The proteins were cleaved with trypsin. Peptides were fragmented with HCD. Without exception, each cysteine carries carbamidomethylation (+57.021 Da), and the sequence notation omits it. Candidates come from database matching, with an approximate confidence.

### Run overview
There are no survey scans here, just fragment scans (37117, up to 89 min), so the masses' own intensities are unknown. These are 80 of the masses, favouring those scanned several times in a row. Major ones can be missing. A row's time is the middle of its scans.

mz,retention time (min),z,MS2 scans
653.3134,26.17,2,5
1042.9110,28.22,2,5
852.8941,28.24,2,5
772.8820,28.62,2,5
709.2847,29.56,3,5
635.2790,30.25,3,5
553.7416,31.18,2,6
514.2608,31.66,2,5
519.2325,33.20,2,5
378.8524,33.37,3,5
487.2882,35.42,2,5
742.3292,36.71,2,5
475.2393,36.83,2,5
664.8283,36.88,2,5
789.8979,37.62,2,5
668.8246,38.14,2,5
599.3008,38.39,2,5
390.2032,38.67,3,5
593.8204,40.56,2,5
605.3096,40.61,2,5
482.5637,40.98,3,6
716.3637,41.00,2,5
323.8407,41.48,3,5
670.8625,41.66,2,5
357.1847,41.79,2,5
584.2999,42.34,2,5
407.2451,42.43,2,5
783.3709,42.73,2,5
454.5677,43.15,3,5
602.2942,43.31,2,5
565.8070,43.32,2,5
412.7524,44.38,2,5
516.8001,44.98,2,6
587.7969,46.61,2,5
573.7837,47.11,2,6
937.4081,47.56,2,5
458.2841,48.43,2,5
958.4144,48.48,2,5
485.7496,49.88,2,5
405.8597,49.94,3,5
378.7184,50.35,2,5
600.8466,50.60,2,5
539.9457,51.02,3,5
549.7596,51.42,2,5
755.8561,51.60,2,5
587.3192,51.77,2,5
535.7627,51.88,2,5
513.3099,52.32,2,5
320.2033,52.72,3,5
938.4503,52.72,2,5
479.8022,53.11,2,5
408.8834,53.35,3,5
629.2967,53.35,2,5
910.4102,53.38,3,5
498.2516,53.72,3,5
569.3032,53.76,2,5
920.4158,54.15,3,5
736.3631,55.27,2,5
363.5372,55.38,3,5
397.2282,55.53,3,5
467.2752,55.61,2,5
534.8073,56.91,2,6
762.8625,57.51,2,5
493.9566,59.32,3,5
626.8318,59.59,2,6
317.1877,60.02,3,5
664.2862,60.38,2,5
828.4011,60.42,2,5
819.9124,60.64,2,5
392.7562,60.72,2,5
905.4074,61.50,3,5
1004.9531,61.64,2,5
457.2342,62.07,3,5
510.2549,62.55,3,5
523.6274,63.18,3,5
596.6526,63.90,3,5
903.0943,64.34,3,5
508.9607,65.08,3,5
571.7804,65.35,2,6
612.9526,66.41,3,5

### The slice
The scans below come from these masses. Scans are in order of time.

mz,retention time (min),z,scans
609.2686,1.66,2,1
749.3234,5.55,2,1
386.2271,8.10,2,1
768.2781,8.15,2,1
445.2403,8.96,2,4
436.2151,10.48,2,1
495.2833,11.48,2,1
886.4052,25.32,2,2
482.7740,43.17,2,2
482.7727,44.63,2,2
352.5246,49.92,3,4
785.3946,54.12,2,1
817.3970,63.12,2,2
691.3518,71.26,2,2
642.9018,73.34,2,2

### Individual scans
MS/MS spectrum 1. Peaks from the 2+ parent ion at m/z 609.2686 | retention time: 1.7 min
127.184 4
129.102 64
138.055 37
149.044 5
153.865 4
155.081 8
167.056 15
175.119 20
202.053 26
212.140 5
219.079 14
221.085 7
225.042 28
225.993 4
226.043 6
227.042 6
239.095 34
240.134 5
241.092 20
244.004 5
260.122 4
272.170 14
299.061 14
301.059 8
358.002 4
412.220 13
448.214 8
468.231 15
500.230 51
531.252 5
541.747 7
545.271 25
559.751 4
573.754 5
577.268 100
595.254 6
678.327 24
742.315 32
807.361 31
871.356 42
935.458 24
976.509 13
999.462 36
Fragment annotation:
b2-CH4SO: 155.081
y1: 175.119
b2: 219.079
b4-CH4SO: 412.220
y4: 448.214
y8-CH4SO++: 468.231
y8++: 500.230
y5-CH4SO: 531.252
y9-CH4SO++: 541.747
y9++: 573.754
precursor-CH4SO++: 577.268
y5: 595.254
y6: 742.315
y7-CH4SO: 807.361
y7: 871.356
y8-CH4SO: 935.458
y8: 999.462
Peptide candidates:
1. AM(ox)KEFM(ox)GSER [99%]

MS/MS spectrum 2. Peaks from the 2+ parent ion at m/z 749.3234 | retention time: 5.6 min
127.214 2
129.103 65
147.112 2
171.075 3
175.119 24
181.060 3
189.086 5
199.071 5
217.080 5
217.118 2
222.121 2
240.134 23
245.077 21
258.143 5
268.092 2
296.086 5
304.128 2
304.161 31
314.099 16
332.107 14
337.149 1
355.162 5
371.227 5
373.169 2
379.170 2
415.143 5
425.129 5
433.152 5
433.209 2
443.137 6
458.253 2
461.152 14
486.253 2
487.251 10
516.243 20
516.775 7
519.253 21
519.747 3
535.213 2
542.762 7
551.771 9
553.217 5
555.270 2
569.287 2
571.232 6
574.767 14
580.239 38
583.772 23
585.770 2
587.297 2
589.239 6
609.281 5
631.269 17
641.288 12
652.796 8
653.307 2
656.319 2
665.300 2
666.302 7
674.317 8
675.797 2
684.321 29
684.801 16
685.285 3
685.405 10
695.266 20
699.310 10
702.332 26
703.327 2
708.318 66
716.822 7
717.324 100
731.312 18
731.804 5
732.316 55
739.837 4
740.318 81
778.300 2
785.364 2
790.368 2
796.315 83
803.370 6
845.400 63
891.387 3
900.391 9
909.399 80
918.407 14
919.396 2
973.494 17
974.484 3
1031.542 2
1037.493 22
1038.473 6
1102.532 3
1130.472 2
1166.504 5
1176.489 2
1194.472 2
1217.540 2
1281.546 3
Fragment annotation:
y1: 175.119
a2: 189.086
b2-H2O: 199.071
b2: 217.080
internal-EK-H2O: 240.134
internal-DE: 245.077
internal-EK: 258.143
y2: 304.161
b3-H2O: 314.099
b3: 332.107
internal-DEK-H2O: 355.162
internal-EKL: 371.227
internal-DEK: 373.169
y3: 433.209
b4-H2O: 443.137
b4: 461.152
internal-DEKL: 486.253
y8-CH4SO++: 487.251
y4-CH4SO: 516.243
y8++: 519.253
y9-CH4SO++: 551.771
b5-H2O: 571.232
y9-H2O++: 574.767
y4: 580.239
y9++: 583.772
y10-CH4SO++: 609.281
y5-CH4SO: 631.269
y10++: 641.288
y11-H2O++: 675.797
b6-H2O: 684.321
y11++: 684.801
y5: 695.266
b6: 702.332
precursor-CH4SO++: 717.324
y6-CH4SO: 732.316
precursor-H2O++: 740.318
y6-H2O: 778.300
b7-H2O: 785.364
y6: 796.315
b7: 803.370
y7-CH4SO: 845.400
y7-H2O: 891.387
b8-H2O: 900.391
y7: 909.399
b8: 918.407
y8-CH4SO: 973.494
y8: 1037.493
y9-CH4SO: 1102.532
b10: 1194.472
Peptide candidates:
1. ESDEKLTDM(ox)EER [99%]

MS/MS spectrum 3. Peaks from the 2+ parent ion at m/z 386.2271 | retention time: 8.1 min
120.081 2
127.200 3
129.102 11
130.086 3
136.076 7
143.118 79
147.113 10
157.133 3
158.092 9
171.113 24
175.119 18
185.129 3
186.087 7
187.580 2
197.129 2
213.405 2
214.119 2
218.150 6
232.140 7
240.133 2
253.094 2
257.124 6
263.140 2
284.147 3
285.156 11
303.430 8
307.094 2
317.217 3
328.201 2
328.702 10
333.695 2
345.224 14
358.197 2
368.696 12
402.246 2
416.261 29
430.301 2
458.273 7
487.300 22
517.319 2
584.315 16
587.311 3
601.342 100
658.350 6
Fragment annotation: no ion series assigned
Peptide candidates: none found

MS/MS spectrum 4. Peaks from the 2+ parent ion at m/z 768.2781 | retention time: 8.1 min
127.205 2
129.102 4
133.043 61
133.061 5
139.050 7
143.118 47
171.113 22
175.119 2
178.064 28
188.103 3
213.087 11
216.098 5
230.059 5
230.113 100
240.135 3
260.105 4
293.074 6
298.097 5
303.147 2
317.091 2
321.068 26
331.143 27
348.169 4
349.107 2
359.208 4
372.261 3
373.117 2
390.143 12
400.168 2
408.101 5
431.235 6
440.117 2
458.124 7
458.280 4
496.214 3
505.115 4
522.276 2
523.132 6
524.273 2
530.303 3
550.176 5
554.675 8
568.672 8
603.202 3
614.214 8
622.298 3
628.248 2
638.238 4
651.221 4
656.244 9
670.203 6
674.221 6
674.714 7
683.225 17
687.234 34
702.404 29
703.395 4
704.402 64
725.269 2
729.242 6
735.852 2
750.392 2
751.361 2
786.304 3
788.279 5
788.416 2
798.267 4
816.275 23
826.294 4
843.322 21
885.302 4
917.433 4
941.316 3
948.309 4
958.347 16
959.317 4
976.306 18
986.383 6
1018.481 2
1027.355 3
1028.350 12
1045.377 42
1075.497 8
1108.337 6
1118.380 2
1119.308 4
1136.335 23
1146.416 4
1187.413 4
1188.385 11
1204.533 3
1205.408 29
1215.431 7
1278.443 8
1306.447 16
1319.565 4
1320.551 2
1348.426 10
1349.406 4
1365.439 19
Fragment annotation:
imm C(cam): 133.043
y1: 133.061
a2: 143.118
b2: 171.113
y2-NH3: 213.087
y2: 230.113
internal-VC: 260.105
internal-CC-CO: 293.074
internal-HC: 298.097
a3: 303.147
internal-CC: 321.068
b3: 331.143
y3-NH3: 373.117
y3: 390.143
internal-CCS: 408.101
internal-HCC: 458.124
y4: 550.176
y10++: 603.202
y5-NH3: 670.203
y11-H2O++: 674.221
y11-NH3++: 674.714
y11++: 683.225
y5: 687.234
y6: 786.304
y7-NH3: 826.294
y7: 843.322
y8-NH3: 941.316
y8: 958.347
b9: 986.383
y9-NH3: 1028.350
y9: 1045.377
b10: 1146.416
y10-H2O: 1187.413
y10-NH3: 1188.385
y10: 1205.408
a11: 1278.443
b11: 1306.447
y11-NH3: 1348.426
y11: 1365.439
Peptide candidates:
1. AVCCSDGVHCCPN [99%]

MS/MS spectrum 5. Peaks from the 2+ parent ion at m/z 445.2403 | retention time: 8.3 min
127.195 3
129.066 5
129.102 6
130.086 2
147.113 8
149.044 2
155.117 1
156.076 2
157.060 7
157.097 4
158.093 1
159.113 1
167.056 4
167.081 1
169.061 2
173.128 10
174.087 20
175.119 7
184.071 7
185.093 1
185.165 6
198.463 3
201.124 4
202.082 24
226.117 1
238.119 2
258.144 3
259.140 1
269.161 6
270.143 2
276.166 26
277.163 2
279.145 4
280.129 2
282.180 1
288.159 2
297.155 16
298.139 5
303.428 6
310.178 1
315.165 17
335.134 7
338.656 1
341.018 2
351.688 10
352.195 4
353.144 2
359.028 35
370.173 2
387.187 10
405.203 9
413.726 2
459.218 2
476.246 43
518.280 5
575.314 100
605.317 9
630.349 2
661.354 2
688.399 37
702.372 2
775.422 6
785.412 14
Fragment annotation:
y1-NH3: 158.093
internal-SI-CO: 173.128
a2: 174.087
y1: 175.119
b2-H2O: 184.071
internal-SI: 201.124
b2: 202.082
y2-NH3: 259.140
y2: 276.166
y5++: 288.159
b3-H2O: 297.155
b3-NH3: 298.139
b3: 315.165
y4-NH3: 459.218
y4: 476.246
y5: 575.314
y6: 688.399
Peptide candidates:
1. NSIVAETR [99%]

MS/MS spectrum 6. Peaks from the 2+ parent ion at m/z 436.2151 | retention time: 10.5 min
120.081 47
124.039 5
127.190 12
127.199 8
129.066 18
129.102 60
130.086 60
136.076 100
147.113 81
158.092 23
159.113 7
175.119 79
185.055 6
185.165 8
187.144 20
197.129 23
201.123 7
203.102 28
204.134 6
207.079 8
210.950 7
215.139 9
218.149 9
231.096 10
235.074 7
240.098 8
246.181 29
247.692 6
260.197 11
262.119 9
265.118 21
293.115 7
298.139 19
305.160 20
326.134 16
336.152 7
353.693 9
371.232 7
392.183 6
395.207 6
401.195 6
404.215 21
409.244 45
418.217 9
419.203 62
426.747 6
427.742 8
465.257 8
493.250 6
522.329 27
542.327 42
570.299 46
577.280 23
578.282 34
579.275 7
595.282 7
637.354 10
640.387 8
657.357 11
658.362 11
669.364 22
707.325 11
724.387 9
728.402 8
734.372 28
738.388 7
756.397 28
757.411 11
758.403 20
Fragment annotation:
y1-H2O: 129.102
y1-NH3: 130.086
imm Y: 136.076
y1: 147.113
a2: 207.079
b2: 235.074
y2: 246.181
y6-H2O++: 353.693
internal-DIY: 392.183
precursor-CH4SO++: 404.215
y3: 409.244
y4: 522.329
y5: 637.354
y6: 724.387
Peptide candidates:
1. M(ox)SDIYVK [99%]

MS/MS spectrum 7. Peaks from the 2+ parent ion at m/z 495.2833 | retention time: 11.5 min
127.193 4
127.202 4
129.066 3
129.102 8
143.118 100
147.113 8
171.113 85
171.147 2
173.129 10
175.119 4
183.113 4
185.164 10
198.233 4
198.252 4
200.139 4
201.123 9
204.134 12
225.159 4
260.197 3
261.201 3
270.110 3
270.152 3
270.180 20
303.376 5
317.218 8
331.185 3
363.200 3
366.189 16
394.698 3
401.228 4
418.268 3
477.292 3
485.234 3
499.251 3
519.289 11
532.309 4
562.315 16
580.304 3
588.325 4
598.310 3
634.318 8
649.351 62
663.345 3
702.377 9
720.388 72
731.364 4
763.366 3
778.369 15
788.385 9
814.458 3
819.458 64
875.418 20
Fragment annotation:
y1-H2O: 129.102
a2: 143.118
y1: 147.113
b2: 171.113
y2: 204.134
b3: 270.180
y3: 317.218
y9-H2O++: 401.228
y4: 418.268
y6: 562.315
y7: 649.351
y8-H2O: 702.377
y8: 720.388
y9: 819.458
Peptide candidates:
1. AVVASGSTLGK [99%]

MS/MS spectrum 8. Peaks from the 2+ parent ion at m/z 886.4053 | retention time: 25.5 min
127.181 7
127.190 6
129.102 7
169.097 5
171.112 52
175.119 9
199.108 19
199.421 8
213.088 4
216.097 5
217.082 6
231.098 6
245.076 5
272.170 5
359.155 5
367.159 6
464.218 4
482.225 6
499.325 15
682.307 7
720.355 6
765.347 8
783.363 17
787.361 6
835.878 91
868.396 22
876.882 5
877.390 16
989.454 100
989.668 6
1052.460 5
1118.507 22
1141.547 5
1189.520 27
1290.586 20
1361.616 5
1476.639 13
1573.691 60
Fragment annotation:
a2: 171.112
y1: 175.119
b2: 199.108
internal-PD: 213.088
internal-ES: 217.082
internal-DE: 245.076
internal-DATA: 359.155
b5-H2O: 464.218
b5: 482.225
y6: 720.355
b8-H2O: 765.347
b8: 783.363
y15++: 787.361
y16++: 835.878
precursor-H2O++: 877.390
y9: 989.454
b11: 1052.460
y10: 1118.507
y11: 1189.520
y12: 1290.586
y13: 1361.616
y14: 1476.639
y15: 1573.691
Peptide candidates:
1. TPPDATAEPGDEESVTR [99%]

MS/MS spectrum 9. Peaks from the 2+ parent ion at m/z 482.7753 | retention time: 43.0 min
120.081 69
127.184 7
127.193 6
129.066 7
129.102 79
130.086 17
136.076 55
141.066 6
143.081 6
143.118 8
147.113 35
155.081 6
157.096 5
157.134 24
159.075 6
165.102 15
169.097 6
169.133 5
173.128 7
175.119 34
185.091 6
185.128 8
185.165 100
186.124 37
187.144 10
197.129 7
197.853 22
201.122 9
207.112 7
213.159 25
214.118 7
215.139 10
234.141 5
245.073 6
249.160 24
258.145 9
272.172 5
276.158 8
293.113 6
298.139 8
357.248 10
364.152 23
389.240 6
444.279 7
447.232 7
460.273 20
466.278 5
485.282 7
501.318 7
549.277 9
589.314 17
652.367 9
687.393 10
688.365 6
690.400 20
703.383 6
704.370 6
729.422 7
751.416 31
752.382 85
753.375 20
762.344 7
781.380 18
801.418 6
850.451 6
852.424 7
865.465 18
Fragment annotation:
y1-H2O: 129.102
y1-NH3: 130.086
imm Y: 136.076
y1: 147.113
a2: 185.165
b2: 213.159
y2-H2O: 258.145
y2: 276.158
internal-YEA: 364.152
y3: 389.240
y4: 460.273
y5: 589.314
y6: 752.382
y7: 865.465
Peptide candidates:
1. VIYEAIEK [90%]

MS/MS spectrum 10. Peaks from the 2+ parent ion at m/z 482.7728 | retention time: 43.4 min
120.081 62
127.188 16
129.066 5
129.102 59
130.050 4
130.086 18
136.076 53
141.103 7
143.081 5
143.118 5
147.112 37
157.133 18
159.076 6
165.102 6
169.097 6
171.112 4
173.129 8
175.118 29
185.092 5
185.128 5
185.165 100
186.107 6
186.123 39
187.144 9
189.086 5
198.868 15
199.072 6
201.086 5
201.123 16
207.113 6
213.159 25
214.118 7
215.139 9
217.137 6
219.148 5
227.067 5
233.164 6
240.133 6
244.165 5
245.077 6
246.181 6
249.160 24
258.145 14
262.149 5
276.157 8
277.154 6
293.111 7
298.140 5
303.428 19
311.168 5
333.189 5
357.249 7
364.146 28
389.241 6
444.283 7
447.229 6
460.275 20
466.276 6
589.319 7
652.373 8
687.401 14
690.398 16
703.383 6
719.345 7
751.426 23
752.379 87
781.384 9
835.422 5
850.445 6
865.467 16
Same precursor as scan 9 and at about the same time. Shared peaks include scan 9's b2, y1, y2, y3, y4, y5, y6 and y7.
Fragment annotation:
y1-H2O: 129.102
y1-NH3: 130.086
imm Y: 136.076
y1: 147.112
a2: 185.165
b2: 213.159
y2-H2O: 258.145
y2: 276.157
y3: 389.241
y4: 460.275
y5: 589.319
y6: 752.379
y7: 865.467
Peptide candidates:
1. VIYEAIEK [99%]

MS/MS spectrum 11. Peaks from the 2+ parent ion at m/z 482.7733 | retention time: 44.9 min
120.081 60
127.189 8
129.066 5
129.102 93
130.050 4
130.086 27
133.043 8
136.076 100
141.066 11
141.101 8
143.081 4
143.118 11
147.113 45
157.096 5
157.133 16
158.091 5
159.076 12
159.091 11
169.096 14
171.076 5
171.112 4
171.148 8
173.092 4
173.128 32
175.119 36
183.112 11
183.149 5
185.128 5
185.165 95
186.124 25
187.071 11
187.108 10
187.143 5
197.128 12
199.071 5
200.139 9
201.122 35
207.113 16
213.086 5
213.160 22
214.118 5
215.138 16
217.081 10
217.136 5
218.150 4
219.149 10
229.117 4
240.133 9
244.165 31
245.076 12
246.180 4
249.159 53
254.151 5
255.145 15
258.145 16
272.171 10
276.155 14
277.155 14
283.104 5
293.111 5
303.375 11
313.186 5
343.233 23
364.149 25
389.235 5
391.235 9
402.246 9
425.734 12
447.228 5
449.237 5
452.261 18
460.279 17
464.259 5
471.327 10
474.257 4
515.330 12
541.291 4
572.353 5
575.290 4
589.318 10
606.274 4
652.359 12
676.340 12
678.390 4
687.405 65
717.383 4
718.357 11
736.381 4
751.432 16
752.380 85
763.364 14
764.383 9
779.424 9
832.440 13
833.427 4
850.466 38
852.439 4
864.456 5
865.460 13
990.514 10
The same precursor as scan 10. Shared peaks include scan 10's b2, y1, y2, y3, y4, y5, y6 and y7.
Fragment annotation:
y1-H2O: 129.102
y1-NH3: 130.086
imm Y: 136.076
y1: 147.113
a2: 185.165
b2: 213.160
y2-H2O: 258.145
y2: 276.155
internal-YEA: 364.149
y3: 389.235
y4: 460.279
precursor-NH3++: 474.257
y5: 589.318
y6: 752.380
y7: 865.460
Peptide candidates:
1. VIYEAIEK [99%]

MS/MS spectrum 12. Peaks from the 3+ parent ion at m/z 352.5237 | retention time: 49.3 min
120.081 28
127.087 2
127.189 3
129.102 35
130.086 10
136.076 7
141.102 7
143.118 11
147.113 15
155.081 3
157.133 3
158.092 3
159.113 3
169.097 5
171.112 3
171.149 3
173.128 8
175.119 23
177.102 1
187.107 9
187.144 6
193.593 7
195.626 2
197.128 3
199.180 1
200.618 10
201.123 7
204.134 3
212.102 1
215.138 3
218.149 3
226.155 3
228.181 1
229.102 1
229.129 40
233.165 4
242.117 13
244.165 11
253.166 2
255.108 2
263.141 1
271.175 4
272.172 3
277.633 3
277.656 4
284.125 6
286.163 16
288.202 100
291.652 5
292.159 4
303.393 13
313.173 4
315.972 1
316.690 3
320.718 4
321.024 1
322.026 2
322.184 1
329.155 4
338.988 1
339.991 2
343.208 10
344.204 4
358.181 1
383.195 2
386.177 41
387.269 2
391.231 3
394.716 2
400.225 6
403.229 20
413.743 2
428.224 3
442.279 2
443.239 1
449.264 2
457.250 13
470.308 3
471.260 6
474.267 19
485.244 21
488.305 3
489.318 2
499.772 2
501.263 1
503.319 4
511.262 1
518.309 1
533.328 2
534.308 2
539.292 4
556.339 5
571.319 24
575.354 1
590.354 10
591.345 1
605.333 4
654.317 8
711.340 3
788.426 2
Fragment annotation:
y1-NH3: 158.092
y1: 175.119
b4++: 193.593
y2-NH3: 271.175
internal-PAD: 284.125
y5++: 286.163
y2: 288.202
b6++: 291.652
internal-GDR: 329.155
a4: 358.181
b4: 386.177
y3: 403.229
y7++: 413.743
internal-GDRV: 428.224
a5: 457.250
y8++: 471.260
y4: 474.267
b5: 485.244
y9++: 499.772
y5: 571.319
Peptide candidates:
1. GGDRVPADIR [99%]

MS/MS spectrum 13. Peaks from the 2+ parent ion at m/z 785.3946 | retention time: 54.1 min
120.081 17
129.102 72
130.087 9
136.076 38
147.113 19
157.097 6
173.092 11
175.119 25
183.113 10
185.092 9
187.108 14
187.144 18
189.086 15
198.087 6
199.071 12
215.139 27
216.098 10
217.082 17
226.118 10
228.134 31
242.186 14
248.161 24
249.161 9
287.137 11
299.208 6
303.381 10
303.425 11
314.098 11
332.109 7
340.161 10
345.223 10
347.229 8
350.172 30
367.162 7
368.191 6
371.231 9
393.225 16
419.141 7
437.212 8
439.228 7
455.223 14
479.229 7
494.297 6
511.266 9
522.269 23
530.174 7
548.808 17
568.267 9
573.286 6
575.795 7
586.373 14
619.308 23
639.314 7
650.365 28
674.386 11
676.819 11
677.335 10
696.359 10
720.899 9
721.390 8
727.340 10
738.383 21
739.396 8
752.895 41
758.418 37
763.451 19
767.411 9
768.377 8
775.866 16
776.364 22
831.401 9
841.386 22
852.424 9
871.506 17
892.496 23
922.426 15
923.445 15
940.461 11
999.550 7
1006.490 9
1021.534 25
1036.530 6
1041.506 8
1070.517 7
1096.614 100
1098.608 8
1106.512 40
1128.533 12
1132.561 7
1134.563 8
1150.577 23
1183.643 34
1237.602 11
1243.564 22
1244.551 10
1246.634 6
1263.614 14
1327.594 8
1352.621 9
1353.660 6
Fragment annotation:
imm F: 120.081
y1-H2O: 129.102
y1-NH3: 130.087
y1: 147.113
y7: 841.386
y8: 940.461
y9: 1041.506
y10: 1128.533
y11: 1243.564
Peptide candidates:
1. KVVDSTVTNNMFSK [85%]
2. something unlisted [15%]

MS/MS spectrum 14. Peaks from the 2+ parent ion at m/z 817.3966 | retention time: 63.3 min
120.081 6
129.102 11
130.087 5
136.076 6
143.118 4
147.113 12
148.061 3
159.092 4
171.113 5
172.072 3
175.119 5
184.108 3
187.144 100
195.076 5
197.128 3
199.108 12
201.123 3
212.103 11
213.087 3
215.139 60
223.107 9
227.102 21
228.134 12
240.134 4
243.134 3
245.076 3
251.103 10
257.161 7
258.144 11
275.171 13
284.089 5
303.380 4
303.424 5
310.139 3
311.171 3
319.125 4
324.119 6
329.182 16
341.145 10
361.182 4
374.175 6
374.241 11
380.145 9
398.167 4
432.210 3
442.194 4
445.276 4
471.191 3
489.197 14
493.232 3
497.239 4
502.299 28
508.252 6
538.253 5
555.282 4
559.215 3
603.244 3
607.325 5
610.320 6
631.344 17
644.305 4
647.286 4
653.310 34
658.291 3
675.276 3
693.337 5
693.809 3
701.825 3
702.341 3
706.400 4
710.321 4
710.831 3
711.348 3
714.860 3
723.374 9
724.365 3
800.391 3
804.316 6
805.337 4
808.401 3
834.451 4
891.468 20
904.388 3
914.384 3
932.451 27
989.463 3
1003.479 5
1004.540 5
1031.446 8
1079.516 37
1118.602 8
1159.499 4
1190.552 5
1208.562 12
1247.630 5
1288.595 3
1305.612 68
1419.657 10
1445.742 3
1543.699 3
Fragment annotation:
imm F: 120.081
y1-H2O: 129.102
y1-NH3: 130.087
internal-AV-CO: 143.118
y1: 147.113
imm W: 159.092
internal-AV: 171.113
internal-NP-CO: 184.108
a2: 187.144
b2-H2O: 197.128
internal-PE-CO: 199.108
internal-NP: 212.103
b2: 215.139
internal-PE: 227.102
internal-LN: 228.134
y2-H2O: 257.161
y2-NH3: 258.144
y2: 275.171
b3-H2O: 311.171
b3: 329.182
internal-NPE: 341.145
y3: 374.241
y4: 445.276
internal-PEFD: 489.197
y5: 502.299
b5-NH3: 538.253
b5: 555.282
y6: 631.344
y11-H2O++: 644.305
y11++: 653.310
internal-PEFDW: 675.276
y12-NH3++: 701.825
b6: 702.341
y7-NH3: 800.391
internal-PEFDWE: 804.316
y8: 932.451
y9: 1079.516
y10-H2O: 1190.552
y10: 1208.562
y11-NH3: 1288.595
y11: 1305.612
y12: 1419.657
Peptide candidates:
1. TLNPEFDWEGAVQK [99%]

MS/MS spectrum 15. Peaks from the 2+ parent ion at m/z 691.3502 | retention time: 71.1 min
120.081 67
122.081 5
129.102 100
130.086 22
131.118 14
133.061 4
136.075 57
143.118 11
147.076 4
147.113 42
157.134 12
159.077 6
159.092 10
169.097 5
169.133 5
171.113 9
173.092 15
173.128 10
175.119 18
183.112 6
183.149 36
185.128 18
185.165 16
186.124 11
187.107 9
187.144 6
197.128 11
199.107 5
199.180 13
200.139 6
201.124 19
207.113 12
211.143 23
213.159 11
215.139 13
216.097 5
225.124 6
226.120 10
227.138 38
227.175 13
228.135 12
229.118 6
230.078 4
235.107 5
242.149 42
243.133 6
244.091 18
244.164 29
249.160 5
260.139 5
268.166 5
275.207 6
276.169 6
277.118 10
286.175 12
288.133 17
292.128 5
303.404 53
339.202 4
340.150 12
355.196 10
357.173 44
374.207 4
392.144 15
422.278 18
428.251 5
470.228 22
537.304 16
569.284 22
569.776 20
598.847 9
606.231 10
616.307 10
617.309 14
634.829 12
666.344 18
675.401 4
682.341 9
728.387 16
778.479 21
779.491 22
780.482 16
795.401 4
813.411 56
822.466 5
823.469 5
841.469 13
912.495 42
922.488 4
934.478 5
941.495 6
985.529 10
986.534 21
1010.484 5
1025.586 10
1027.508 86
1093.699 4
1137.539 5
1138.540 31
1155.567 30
Fragment annotation:
imm F: 120.081
y1-H2O: 129.102
y1-NH3: 130.086
y1: 147.113
b2: 227.138
y2: 275.207
b3: 355.196
internal-FED: 392.144
y3: 422.278
b4: 470.228
y4: 537.304
b5: 569.284
y9-NH3++: 569.776
y10++: 634.829
y5: 666.344
precursor-H2O++: 682.341
y6-H2O: 795.401
y6: 813.411
y7: 912.495
y8-NH3: 1010.484
y8: 1027.508
y9-NH3: 1138.540
y9: 1155.567
Peptide candidates:
1. (ac)-ALQDVFEDFKK [90%]

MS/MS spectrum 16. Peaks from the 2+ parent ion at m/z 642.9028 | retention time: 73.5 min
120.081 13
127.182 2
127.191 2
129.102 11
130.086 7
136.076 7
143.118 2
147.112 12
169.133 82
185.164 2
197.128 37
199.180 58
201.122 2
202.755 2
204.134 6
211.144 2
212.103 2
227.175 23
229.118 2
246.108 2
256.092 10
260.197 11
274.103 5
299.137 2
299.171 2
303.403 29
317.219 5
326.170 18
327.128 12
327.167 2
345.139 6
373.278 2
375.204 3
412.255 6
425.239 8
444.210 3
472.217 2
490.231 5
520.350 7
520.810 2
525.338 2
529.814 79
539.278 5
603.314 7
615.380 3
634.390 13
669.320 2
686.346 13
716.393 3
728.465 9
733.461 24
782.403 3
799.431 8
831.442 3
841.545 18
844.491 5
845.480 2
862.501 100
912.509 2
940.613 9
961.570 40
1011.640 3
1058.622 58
Fragment annotation:
imm F: 120.081
y1-H2O: 129.102
y1-NH3: 130.086
y1: 147.112
internal-PV-CO: 169.133
internal-PV: 197.128
a2: 199.180
internal-VE-CO: 201.122
internal-LP: 211.144
b2: 227.175
internal-VE: 229.118
y2: 260.197
internal-PVE: 326.170
y3: 373.278
internal-NFL: 375.204
internal-PVEV: 425.239
internal-EVNF: 490.231
y4: 520.350
y9-H2O++: 520.810
y9++: 529.814
internal-PVEVN: 539.278
y5: 634.390
internal-PVEVNF: 686.346
y6: 733.461
y7-H2O: 844.491
y7-NH3: 845.480
y7: 862.501
b8: 912.509
y8: 961.570
y9: 1058.622
Peptide candidates:
1. ILPVEVNFLLK [99%]

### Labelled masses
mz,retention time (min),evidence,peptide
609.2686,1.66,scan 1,AM(ox)KEFM(ox)GSER
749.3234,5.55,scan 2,ESDEKLTDM(ox)EER
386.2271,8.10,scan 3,unknown
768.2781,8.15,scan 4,AVCCSDGVHCCPN
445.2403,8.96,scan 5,NSIVAETR
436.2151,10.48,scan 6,M(ox)SDIYVK
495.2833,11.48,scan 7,AVVASGSTLGK
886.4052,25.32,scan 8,TPPDATAEPGDEESVTR
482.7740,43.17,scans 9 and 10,VIYEAIEK
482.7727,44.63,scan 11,VIYEAIEK
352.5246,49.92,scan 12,GGDRVPADIR
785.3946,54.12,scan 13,KVVDSTVTNNMFSK
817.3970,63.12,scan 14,TLNPEFDWEGAVQK
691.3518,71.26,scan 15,(ac)-ALQDVFEDFKK
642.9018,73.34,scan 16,ILPVEVNFLLK